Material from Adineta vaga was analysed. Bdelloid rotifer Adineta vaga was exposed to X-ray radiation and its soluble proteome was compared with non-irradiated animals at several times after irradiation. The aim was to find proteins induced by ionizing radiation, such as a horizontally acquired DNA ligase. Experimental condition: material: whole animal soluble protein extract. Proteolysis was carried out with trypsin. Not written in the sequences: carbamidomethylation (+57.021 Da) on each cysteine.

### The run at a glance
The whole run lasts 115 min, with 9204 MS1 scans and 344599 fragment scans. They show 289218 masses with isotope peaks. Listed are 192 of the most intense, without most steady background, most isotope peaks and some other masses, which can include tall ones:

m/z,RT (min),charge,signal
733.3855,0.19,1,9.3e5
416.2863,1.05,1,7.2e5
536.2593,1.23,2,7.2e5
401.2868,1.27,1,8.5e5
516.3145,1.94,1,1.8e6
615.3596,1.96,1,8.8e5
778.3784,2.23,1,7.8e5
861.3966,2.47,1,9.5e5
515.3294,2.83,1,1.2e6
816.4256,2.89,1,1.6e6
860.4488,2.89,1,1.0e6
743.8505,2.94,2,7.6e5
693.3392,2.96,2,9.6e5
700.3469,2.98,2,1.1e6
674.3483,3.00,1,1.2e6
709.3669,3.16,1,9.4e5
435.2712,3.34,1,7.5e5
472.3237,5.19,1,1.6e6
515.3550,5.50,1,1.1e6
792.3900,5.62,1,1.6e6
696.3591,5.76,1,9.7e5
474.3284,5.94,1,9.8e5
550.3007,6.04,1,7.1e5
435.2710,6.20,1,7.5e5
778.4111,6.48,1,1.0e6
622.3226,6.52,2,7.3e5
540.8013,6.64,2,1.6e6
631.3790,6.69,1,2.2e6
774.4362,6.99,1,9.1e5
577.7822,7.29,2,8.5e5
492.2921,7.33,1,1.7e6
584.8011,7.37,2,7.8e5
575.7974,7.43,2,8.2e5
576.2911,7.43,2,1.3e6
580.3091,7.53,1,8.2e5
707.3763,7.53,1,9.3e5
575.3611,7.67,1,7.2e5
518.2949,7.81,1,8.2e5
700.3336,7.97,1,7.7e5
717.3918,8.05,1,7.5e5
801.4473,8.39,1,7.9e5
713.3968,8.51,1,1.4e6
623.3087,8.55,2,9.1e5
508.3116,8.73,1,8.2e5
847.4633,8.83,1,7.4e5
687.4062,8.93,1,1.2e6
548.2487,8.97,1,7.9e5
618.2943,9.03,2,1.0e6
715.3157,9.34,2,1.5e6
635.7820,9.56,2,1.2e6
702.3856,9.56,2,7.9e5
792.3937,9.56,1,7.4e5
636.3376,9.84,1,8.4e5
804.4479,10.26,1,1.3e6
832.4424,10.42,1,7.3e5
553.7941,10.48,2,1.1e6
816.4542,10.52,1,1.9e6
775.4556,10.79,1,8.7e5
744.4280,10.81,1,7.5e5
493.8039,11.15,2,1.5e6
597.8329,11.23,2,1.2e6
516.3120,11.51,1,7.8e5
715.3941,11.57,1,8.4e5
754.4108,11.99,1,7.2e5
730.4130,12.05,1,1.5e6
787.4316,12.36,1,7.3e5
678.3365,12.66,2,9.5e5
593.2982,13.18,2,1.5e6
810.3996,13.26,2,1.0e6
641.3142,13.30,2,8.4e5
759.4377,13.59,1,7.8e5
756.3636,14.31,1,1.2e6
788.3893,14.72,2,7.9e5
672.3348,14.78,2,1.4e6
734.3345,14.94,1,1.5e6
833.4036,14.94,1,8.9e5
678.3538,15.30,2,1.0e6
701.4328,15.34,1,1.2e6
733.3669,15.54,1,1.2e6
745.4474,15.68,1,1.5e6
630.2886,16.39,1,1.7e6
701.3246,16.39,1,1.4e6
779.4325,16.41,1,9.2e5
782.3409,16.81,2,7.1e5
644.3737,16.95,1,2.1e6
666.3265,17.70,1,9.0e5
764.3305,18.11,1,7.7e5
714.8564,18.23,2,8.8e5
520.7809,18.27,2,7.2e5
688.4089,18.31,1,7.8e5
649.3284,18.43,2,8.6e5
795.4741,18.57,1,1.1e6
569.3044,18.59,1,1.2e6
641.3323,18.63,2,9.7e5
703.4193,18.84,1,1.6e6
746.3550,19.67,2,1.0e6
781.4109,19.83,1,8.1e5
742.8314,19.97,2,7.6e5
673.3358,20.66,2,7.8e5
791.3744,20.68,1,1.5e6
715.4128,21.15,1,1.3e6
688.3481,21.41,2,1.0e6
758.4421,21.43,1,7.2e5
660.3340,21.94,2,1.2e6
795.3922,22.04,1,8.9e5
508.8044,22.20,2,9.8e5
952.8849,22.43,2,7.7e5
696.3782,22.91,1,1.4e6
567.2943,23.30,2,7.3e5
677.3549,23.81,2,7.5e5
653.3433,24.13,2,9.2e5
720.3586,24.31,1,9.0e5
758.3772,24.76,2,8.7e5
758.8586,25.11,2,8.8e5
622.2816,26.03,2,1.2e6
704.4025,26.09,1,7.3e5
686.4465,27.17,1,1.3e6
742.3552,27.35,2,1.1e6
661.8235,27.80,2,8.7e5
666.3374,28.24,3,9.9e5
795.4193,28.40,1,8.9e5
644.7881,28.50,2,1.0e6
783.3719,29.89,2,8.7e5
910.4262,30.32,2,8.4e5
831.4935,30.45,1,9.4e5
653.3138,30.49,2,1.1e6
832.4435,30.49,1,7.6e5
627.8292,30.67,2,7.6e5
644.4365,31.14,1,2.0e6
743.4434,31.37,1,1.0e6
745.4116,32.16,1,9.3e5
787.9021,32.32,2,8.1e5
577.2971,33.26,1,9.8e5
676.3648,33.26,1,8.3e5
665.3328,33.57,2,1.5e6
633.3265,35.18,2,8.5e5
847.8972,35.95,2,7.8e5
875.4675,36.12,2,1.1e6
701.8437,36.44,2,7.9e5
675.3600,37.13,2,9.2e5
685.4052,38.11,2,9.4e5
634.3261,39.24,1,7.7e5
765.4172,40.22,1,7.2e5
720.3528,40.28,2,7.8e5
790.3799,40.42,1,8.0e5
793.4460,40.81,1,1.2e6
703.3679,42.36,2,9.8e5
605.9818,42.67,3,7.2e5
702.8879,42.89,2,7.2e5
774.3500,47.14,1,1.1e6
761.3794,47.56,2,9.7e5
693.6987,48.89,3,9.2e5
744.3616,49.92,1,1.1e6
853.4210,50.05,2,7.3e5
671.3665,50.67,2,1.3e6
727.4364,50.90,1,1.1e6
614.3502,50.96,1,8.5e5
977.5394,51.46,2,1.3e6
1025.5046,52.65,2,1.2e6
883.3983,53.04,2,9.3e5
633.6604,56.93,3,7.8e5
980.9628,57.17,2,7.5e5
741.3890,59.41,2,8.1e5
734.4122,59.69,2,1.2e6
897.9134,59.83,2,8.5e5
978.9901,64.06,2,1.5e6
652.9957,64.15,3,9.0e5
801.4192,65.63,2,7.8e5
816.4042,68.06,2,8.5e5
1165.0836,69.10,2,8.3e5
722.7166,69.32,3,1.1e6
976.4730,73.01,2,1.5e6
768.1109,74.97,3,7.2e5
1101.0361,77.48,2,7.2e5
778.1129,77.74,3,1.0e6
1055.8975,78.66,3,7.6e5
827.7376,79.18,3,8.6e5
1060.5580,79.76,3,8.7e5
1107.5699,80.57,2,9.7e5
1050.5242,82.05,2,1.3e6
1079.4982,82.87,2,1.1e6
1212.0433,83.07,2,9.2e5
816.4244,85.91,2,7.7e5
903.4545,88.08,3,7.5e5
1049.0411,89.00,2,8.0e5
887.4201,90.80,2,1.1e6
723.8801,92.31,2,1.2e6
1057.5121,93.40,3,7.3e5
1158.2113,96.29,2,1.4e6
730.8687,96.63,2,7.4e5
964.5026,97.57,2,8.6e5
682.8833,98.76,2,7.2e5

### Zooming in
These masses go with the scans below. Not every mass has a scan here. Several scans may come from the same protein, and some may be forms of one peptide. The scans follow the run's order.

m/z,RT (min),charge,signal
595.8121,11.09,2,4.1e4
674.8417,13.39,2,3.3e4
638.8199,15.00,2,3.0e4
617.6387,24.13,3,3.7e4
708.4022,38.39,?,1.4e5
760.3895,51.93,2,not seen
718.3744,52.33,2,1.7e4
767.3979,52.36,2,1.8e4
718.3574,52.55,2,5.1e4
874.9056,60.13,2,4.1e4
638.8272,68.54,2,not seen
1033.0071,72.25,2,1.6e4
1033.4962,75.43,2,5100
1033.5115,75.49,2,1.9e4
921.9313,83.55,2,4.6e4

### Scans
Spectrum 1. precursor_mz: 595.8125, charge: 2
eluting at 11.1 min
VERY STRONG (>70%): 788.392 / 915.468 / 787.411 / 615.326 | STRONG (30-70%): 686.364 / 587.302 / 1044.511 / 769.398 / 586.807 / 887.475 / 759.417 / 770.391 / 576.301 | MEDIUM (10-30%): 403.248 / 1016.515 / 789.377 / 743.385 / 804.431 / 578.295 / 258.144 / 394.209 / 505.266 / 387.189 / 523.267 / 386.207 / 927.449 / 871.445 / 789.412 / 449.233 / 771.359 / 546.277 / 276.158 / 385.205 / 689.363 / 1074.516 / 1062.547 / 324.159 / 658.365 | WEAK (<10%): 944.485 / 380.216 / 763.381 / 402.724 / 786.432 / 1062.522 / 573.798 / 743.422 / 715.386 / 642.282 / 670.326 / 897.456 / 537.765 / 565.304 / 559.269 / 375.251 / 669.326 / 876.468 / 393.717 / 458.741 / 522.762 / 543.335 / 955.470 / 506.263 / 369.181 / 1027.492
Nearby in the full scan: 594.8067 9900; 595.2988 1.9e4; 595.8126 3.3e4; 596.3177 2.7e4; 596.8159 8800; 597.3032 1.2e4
First choice: VFRPDATQEK (almost certain)
Source protein: Kinesin heavy chain (EDS130_LOCUS35653, A0A815KE27, Adineta ricciae)
Fragment annotation:
258.144,y2-H2O
276.158,y2
375.251,a3
385.205,b7-H2O^2
386.207,y3-H2O
387.189,y3-NH3
394.209,b7^2
403.248,b3
449.233,b8-H2O^2
505.266,y4
522.762,b9^2
537.765,y9-NH3^2
546.277,y9^2
559.269,y5-NH3
576.301,y5
586.807,p-H2O^2
587.302,p-NH3^2
615.326,b5
658.365,a6
669.326,b6-NH3
686.364,b6
759.417,a7
769.398,b7-H2O
770.391,b7-NH3
771.359,y7-NH3
787.411,b7
788.392,y7
887.475,a8
897.456,b8-H2O
915.468,b8
927.449,y8-NH3
944.485,y8
1016.515,a9
1027.492,b9-NH3
1044.511,b9
1074.516,y9-NH3

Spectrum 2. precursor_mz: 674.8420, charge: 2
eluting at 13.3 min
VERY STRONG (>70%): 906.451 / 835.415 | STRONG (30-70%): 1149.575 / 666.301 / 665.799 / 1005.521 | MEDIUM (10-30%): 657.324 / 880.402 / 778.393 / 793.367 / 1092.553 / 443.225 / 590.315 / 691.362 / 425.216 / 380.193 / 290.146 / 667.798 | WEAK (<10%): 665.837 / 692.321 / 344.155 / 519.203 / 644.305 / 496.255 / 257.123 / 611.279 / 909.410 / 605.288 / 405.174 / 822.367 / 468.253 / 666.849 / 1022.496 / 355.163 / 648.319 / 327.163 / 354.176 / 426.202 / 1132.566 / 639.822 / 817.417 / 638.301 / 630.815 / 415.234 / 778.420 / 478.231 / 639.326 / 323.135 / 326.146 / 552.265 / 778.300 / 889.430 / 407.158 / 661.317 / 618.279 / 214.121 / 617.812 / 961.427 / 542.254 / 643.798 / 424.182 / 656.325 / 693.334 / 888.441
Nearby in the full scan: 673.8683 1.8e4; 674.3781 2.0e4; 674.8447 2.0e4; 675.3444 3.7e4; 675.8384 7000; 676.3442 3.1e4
First choice: no peptide assigned

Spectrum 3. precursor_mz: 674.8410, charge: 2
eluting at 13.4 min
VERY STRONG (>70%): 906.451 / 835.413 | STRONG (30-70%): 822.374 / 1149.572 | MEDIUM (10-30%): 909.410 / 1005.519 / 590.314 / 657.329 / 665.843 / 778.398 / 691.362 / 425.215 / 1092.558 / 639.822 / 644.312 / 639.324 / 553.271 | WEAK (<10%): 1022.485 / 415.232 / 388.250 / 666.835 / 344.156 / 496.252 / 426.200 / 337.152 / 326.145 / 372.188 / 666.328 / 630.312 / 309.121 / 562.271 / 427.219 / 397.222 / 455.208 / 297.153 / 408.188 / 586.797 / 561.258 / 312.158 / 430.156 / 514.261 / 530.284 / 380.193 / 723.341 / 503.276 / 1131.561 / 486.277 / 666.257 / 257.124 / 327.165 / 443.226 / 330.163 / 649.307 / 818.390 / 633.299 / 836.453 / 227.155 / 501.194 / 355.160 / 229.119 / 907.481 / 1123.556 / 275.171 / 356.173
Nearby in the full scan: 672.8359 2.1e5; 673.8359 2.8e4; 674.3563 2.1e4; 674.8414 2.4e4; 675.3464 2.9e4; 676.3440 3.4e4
First choice: none found

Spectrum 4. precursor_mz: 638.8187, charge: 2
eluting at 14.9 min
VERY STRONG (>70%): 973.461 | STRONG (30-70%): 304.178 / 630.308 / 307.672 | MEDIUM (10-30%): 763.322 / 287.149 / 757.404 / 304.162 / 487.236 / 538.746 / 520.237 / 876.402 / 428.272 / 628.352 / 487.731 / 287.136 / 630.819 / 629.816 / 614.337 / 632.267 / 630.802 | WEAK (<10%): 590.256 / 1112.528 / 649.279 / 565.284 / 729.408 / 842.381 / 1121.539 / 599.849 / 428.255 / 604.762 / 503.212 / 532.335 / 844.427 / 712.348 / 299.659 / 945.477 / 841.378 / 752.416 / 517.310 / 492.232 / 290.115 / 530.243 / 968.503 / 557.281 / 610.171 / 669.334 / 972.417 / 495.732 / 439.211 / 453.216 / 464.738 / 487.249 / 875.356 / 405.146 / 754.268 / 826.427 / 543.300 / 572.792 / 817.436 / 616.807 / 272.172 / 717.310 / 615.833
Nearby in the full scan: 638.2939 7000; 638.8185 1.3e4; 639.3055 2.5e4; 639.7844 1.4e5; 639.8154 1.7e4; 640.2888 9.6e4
First choice: FRPLNESEER (almost certain)
Source protein: Kinesin heavy chain (EDS130_LOCUS35653, A0A815KE27, Adineta ricciae)
Fragment annotation:
287.136,y2-NH3
287.149,b2-NH3
304.162,y2
304.178,b2
487.236,b8^2
503.212,y4-NH3
520.237,y4
565.284,y9^2
628.352,b5
629.816,p-H2O^2
630.308,p-NH3^2
649.279,y5
729.408,a6
757.404,b6
763.322,y6
826.427,b7-H2O
844.427,b7
876.402,y7
945.477,a8
973.461,b8
1112.528,y9-NH3
Likely co-fragmented peptide: AMSMEDADRPR/2 at m/z 639.78, with y2 272.172, b3 290.115, y3 428.272, y4 543.300, y5 614.337

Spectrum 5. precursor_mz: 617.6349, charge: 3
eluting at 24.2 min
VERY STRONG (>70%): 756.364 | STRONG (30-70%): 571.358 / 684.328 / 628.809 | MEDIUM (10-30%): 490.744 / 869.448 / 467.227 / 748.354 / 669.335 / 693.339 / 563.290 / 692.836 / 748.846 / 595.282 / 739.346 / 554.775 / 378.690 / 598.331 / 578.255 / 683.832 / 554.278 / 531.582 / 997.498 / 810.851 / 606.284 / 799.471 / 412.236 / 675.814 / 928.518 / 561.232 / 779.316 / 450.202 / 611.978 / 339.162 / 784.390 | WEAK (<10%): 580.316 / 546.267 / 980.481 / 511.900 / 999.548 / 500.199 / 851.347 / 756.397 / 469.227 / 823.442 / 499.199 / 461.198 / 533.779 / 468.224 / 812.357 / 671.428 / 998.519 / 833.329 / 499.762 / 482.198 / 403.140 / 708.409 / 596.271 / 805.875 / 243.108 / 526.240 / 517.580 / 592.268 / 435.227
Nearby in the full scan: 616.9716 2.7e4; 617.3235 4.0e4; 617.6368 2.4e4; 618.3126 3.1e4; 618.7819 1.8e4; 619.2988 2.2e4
First choice: (pyro)-ELNQQMQQISEQHQK (more likely than not)
Source protein: a variant or close relative of Kinesin heavy chain (EDS130_LOCUS35653, A0A815KE27, Adineta ricciae), if the peptide is right
Fragment annotation:
243.108,int. NQ
339.162,b3
378.690,y6^2
412.236,y3
435.227,y7^2
450.202,b4-NH3
467.227,b4
482.198,int. SEQH
490.744,y8-NH3^2
554.278,y9-H2O^2
554.775,y9-NH3^2
563.290,y9^2
578.255,b5-NH3
595.282,b5
628.809,y10^2
669.335,y5
683.832,y11-H2O^2
684.328,y11-NH3^2
692.836,y11^2
693.339,y11^2 iso1
739.346,y6-NH3
748.354,y12-NH3^2
756.364,y6
869.448,y7
980.481,y8-NH3
997.498,y8

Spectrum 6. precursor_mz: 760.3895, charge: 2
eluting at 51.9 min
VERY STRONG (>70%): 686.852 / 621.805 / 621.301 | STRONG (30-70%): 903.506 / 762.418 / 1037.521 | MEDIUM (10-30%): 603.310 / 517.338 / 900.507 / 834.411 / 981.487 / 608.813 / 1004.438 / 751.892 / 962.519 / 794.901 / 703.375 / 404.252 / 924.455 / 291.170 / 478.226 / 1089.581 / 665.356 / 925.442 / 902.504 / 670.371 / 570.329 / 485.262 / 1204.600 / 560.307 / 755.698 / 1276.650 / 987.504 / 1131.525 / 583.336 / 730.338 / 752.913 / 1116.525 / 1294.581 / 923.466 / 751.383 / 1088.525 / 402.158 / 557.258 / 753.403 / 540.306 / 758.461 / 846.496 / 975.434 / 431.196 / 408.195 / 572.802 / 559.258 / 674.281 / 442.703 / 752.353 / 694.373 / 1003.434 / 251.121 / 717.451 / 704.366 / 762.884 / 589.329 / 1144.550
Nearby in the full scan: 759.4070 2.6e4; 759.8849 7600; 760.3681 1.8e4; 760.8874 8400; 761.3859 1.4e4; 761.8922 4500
First choice: FPADQDETVLISGK (almost certain)
Source protein: Kinesin heavy chain (EDS130_LOCUS35653, A0A815KE27, Adineta ricciae)
Fragment annotation:
291.170,y3
404.252,y4
431.196,b4
517.338,y5
559.258,b5
674.281,b6
686.852,y13^2
717.451,y7
751.383,p-H2O^2
846.496,y8
1003.434,b9
1088.525,a10
1089.581,y10
1116.525,b10
1204.600,y11

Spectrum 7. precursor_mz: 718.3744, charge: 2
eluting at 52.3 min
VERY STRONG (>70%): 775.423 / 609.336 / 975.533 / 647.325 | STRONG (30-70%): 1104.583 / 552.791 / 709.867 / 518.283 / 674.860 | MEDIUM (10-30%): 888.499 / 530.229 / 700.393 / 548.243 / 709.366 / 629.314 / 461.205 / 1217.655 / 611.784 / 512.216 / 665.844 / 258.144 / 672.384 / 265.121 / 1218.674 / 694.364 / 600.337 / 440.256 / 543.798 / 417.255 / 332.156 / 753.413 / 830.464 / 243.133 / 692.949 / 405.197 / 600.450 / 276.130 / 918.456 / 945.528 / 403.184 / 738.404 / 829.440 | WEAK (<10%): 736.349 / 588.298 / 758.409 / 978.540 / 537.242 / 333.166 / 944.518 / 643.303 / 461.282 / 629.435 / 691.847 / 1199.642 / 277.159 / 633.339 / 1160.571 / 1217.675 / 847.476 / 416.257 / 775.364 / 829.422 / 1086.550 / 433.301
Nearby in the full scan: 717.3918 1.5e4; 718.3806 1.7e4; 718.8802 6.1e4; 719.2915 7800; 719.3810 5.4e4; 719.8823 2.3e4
First choice: SMLESIKELEEK (almost certain)
Source protein: a variant or close relative of Kinesin heavy chain (EDS130_LOCUS35653, A0A815KE27, Adineta ricciae)
Fragment annotation:
243.133,int. LE
258.144,y2-H2O
405.197,y3
461.205,b4
518.283,y4
530.229,b5-H2O
543.798,y9-H2O^2
548.243,b5
552.791,y9^2
600.337,y10-H2O^2
609.336,y10^2
629.314,y5-H2O
643.303,b6-H2O
647.325,y5
665.844,y11-H2O^2
674.860,y11^2
709.366,p-H2O^2
709.867,p-NH3^2
775.423,y6
888.499,y7
918.456,b8
975.533,y8
1086.550,y9-H2O
1104.583,y9
1160.571,b10
1199.642,y10-H2O
1217.655,y10

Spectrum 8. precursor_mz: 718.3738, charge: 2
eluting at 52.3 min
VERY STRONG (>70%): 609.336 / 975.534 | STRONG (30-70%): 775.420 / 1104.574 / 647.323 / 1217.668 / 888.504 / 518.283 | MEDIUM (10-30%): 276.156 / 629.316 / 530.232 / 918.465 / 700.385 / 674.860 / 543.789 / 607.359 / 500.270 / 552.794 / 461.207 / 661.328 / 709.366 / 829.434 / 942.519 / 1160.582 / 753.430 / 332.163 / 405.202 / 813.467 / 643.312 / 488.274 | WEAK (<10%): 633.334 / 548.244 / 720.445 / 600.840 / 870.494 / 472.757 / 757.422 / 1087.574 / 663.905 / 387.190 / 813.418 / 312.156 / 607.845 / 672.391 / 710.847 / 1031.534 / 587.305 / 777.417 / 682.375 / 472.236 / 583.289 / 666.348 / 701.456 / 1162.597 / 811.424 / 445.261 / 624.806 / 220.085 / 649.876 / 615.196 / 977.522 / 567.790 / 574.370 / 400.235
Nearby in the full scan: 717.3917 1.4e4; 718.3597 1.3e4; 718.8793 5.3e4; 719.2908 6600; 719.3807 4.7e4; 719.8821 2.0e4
The same precursor as scan 7 and at about the same time. Recurring here: scan 7's y6, y7, y8, y9, y9^2, y10, y10^2 and y11^2.
First choice: SMLESIKELEEK (almost certain)
Source protein: a variant or close relative of Kinesin heavy chain (EDS130_LOCUS35653, A0A815KE27, Adineta ricciae)
Fragment annotation:
276.156,y2
332.163,b3
387.190,y3-H2O
405.202,y3
461.207,b4
488.274,y8^2
500.270,y4-H2O
518.283,y4
530.232,b5-H2O
543.789,y9-H2O^2
548.244,b5
552.794,y9^2
609.336,y10^2
629.316,y5-H2O
643.312,b6-H2O
647.323,y5
661.328,b6
666.348,y11-NH3^2
674.860,y11^2
709.366,p-H2O^2
757.422,y6-H2O
775.420,y6
870.494,y7-H2O
888.504,y7
918.465,b8
975.534,y8
1031.534,b9
1104.574,y9
1160.582,b10
1217.668,y10

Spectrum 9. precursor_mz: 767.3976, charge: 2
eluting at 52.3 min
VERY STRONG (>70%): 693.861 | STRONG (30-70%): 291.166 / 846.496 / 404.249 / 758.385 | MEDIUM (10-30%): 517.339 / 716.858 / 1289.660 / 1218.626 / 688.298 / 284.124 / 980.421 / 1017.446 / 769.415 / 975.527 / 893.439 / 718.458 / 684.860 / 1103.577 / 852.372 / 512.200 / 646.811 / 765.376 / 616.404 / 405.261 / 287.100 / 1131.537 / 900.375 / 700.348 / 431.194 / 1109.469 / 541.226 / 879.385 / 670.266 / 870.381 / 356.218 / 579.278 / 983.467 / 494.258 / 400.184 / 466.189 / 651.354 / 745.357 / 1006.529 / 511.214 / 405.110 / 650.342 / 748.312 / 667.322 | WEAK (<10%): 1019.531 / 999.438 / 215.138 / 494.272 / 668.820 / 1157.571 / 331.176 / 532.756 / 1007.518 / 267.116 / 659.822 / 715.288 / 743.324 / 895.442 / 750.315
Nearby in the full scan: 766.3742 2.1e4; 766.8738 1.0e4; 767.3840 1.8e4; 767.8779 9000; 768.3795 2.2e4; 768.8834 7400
First choice: no reliable match

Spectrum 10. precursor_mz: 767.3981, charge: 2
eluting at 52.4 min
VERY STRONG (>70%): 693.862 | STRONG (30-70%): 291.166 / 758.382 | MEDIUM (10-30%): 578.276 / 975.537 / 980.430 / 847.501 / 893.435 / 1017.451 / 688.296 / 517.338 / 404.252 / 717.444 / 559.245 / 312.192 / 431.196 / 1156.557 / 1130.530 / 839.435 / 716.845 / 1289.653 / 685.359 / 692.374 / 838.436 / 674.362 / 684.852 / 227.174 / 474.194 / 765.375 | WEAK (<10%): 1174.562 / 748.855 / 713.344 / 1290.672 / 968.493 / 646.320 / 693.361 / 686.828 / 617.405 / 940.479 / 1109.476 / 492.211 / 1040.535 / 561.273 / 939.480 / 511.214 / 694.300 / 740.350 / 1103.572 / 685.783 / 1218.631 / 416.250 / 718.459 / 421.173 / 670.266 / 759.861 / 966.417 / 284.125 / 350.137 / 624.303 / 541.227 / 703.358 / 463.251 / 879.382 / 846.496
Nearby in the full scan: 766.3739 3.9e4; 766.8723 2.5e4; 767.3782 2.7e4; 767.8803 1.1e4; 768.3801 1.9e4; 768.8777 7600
First choice: no reliable match

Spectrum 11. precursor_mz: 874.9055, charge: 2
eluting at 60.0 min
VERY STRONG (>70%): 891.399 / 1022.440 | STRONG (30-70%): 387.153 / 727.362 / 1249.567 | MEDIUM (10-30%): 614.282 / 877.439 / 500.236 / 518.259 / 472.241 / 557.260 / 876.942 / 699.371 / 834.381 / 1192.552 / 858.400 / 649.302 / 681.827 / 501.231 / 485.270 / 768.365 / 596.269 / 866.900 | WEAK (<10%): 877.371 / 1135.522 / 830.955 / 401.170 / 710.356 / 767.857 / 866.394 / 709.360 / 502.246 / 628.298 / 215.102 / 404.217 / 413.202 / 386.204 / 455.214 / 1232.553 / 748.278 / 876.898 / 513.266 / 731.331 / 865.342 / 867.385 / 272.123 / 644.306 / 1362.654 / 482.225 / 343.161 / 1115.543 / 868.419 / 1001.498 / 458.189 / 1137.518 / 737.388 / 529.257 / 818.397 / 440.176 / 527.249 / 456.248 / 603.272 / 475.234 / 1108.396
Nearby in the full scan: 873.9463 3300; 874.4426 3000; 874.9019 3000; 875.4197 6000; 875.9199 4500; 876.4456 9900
First choice: DVGDIGGIMGGQMNEQK (almost certain)
Source protein: a variant or close relative of Kinesin heavy chain (EDS130_LOCUS35653, A0A815KE27, Adineta ricciae)
Fragment annotation:
215.102,b2
272.123,b3
343.161,int. GDIG
386.204,y3-H2O
387.153,b4
404.217,y3
472.241,a5
482.225,b5-H2O
500.236,b5
501.231,y4-NH3
518.259,y4
557.260,b6
596.269,b7-H2O
614.282,b7
649.302,y5
681.827,y13^2
699.371,a8
709.360,b8-H2O
727.362,b8
767.857,y15^2
768.365,y15^2 iso1
834.381,y7
858.400,b9
866.394,p-NH3^2
866.900,p-NH3^2 iso1
891.399,y8
1022.440,y9
1135.522,y10
1192.552,y11
1232.553,y12-NH3
1249.567,y12
1362.654,y13

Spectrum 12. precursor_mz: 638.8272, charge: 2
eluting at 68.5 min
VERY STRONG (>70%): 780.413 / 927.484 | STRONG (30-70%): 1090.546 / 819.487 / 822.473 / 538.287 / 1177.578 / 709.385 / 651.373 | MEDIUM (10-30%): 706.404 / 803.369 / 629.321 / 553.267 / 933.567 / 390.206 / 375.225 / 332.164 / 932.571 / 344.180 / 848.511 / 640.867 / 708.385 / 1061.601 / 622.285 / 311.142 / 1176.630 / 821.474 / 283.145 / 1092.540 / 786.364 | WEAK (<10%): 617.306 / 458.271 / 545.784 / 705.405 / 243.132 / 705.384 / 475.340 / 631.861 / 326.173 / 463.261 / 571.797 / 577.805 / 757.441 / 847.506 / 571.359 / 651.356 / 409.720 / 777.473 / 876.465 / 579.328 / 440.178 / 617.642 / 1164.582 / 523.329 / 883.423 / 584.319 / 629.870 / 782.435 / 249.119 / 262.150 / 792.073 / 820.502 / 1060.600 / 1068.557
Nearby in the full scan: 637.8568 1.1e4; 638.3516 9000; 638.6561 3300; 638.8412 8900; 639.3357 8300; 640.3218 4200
First choice: VSYFEIYLDK (almost certain)
Source protein: Kinesin heavy chain (EDS130_LOCUS35653, A0A815KE27, Adineta ricciae)
Fragment annotation:
332.164,b3-H2O
375.225,y3
390.206,int. FEI
538.287,y4
553.267,int. YFEI
651.373,y5
780.413,y6
927.484,y7
1090.546,y8
1177.578,y9

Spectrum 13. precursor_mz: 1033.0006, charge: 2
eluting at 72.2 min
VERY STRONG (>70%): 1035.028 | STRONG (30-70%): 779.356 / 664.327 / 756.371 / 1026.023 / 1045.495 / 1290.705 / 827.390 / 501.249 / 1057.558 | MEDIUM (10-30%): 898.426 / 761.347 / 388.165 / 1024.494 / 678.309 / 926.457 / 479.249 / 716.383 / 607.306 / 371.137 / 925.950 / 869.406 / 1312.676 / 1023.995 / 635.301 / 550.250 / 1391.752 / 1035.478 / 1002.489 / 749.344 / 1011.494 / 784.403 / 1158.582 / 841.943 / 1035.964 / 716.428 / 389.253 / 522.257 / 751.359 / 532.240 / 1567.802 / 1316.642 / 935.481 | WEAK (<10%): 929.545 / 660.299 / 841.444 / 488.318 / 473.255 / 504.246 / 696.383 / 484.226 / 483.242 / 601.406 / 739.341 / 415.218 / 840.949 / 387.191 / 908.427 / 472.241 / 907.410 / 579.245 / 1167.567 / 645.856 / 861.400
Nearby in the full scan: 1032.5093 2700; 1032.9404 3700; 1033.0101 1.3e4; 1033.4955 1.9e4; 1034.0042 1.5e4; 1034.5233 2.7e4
First choice: DVLSGYNGTIFAYGQTSSGK (almost certain)
Source protein: Kinesin heavy chain (EDS130_LOCUS35653, A0A815KE27, Adineta ricciae)
Fragment annotation:
415.218,b4
472.241,b5
479.249,y5
607.306,y6
635.301,b6
664.327,y7
749.344,b7
827.390,y8
869.406,y17^2
898.426,y9
907.410,b9
925.950,y18^2
926.457,y18^2 iso1
1002.489,b10-H2O
1023.995,p-H2O^2
1024.494,p-NH3^2
1045.495,y10
1158.582,y11
1167.567,b11
1316.642,y13

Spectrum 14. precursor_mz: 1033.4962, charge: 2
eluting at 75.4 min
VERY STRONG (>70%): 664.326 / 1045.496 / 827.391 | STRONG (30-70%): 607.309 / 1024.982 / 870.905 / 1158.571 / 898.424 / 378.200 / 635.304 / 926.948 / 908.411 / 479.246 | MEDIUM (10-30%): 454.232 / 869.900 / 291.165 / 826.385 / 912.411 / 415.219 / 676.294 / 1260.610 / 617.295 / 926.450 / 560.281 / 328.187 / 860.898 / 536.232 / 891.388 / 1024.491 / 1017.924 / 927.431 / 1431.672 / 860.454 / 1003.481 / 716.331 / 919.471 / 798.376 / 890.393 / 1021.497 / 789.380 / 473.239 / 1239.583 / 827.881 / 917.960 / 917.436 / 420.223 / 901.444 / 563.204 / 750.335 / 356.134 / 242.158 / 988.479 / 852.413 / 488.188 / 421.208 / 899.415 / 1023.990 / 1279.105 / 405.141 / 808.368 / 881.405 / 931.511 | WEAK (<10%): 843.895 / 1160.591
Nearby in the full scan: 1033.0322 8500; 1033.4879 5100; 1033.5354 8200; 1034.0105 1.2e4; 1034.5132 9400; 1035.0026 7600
Relative to scan 13, the neutral mass is about 0.99 Da heavier. Shared peaks include scan 13's b6, y5, y6, y7, y8, y9, y10 and y11. Shifted by that mass, divided by the ion's charge: that scan's b7 to 750.335, b9 to 908.411, y17^2 to 869.900, y18^2 to 926.450.
First choice: DVLSGYN(deam)GTIFAYGQTSSGK (highly likely)
Source protein: Kinesin heavy chain (EDS130_LOCUS35653, A0A815KE27, Adineta ricciae)
Fragment annotation:
291.165,y3
328.187,b3
378.200,y4
415.219,b4
421.208,int. LSGY
454.232,b5-H2O
479.246,y5
607.309,y6
617.295,b6-H2O
635.304,b6
664.326,y7
716.331,y14^2
750.335,b7
826.385,y16^2
827.391,y8
860.898,y17-H2O^2
869.900,y17^2
881.405,y9-NH3
890.393,b9-H2O
891.388,b9-NH3
898.424,y9
908.411,b9
917.436,y18-H2O^2
926.450,y18^2
926.948,y18^2 iso1
1003.481,b10-H2O
1021.497,b10
1024.491,p-H2O^2
1024.982,p-NH3^2
1045.496,y10
1158.571,y11
1239.583,b12
1431.672,y14

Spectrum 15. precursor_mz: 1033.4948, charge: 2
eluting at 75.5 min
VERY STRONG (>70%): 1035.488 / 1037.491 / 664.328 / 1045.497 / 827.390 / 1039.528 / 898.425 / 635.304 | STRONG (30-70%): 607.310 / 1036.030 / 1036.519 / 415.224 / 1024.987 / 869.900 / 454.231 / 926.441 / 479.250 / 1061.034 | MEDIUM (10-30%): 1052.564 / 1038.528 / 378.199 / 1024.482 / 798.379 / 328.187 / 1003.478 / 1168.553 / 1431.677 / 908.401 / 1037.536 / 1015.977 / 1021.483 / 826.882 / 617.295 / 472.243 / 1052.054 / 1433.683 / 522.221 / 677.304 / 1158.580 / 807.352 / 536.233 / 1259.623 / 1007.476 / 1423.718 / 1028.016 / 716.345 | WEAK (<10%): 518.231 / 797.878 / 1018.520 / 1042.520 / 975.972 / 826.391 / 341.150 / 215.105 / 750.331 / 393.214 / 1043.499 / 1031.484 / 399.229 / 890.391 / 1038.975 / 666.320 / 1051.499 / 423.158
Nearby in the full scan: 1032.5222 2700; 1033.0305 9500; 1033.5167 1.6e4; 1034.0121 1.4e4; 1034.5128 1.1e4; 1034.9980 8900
The same precursor as scan 14 and at about the same time. The peaks in common include that scan's y9, y10, y11, y14, y14^2, y16^2, y17^2 and y18^2.
First choice: DVLSGYN(deam)GTIFAYGQTSSGK (almost certain)
Source protein: Kinesin heavy chain (EDS130_LOCUS35653, A0A815KE27, Adineta ricciae)
Fragment annotation:
215.105,b2
328.187,b3
378.199,y4
415.224,b4
454.231,b5-H2O
472.243,b5
479.250,y5
607.310,y6
617.295,b6-H2O
635.304,b6
664.328,y7
716.345,y14^2
750.331,b7
797.878,y15^2
807.352,b8
826.391,y16^2
827.390,y8
869.900,y17^2
890.391,b9-H2O
898.425,y9
908.401,b9
926.441,y18^2
975.972,y19^2
1003.478,b10-H2O
1021.483,b10
1024.482,p-H2O^2
1024.987,p-NH3^2
1045.497,y10
1158.580,y11
1168.553,b11
1259.623,y12
1431.677,y14

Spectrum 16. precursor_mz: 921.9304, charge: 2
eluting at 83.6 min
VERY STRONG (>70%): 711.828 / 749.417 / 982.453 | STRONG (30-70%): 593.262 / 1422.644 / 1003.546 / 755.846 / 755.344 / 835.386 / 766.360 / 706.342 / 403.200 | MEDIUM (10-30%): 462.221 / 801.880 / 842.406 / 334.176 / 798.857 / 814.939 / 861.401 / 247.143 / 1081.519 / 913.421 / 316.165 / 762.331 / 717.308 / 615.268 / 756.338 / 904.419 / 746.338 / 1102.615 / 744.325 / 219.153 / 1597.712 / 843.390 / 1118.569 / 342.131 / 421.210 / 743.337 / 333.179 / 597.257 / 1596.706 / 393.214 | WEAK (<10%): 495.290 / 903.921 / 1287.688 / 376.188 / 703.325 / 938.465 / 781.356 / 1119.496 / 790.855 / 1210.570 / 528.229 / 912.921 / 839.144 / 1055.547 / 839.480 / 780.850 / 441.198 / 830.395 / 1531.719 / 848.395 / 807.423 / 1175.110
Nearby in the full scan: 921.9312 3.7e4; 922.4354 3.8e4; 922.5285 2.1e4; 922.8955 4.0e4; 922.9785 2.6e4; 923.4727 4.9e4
First choice: FVSSPDEVFEIMEEGK (almost certain)
Source protein: Kinesin heavy chain (EDS130_LOCUS35653, A0A815KE27, Adineta ricciae)
Fragment annotation:
219.153,a2
247.143,b2
316.165,b3-H2O
333.179,y3
334.176,b3
342.131,int. PDE
376.188,int. EVF
393.214,a4
403.200,b4-H2O
421.210,b4
441.198,int. PDEV
462.221,y4
593.262,y5
706.342,y6
711.828,y12^2
717.308,int. PDEVFE
744.325,b7-H2O
746.338,y13-H2O^2
755.344,y13^2
755.846,y13^2 iso1
762.331,b7
798.857,y14^2
835.386,y7
843.390,b8-H2O
848.395,y15^2
861.401,b8
912.921,p-H2O^2
913.421,p-NH3^2
982.453,y8
1081.519,y9
1119.496,b10-H2O
1210.570,y10
1422.644,y12
1596.706,y14
1597.712,y14 iso1

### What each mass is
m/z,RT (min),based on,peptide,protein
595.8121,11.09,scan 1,VFRPDATQEK,Kinesin heavy chain (A0A815KE27)
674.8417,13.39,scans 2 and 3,unknown,-
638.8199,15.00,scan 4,FRPLNESEER,Kinesin heavy chain (A0A815KE27)
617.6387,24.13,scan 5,(pyro)-ELNQQMQQISEQHQK (uncertain),"a variant or close relative of Kinesin heavy chain (A0A815KE27), if the peptide is right"
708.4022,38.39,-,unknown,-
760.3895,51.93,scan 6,FPADQDETVLISGK,Kinesin heavy chain (A0A815KE27)
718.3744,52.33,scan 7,SMLESIKELEEK,a variant or close relative of Kinesin heavy chain (A0A815KE27)
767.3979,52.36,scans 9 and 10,unknown,-
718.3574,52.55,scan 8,SMLESIKELEEK,a variant or close relative of Kinesin heavy chain (A0A815KE27)
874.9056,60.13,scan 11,DVGDIGGIMGGQMNEQK,a variant or close relative of Kinesin heavy chain (A0A815KE27)
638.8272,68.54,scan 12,VSYFEIYLDK,Kinesin heavy chain (A0A815KE27)
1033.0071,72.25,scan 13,DVLSGYNGTIFAYGQTSSGK,Kinesin heavy chain (A0A815KE27)
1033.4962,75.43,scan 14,DVLSGYN(deam)GTIFAYGQTSSGK,Kinesin heavy chain (A0A815KE27)
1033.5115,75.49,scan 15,DVLSGYN(deam)GTIFAYGQTSSGK,Kinesin heavy chain (A0A815KE27)
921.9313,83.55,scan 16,FVSSPDEVFEIMEEGK,Kinesin heavy chain (A0A815KE27)

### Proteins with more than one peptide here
- Scans 1, 4, 6, 7, 8, 11, 12, 13, 14, 15 and 16: 8 peptides of Kinesin heavy chain (EDS130_LOCUS35653, A0A815KE27, Adineta ricciae) or of its close relatives. Scan 5 may belong here too.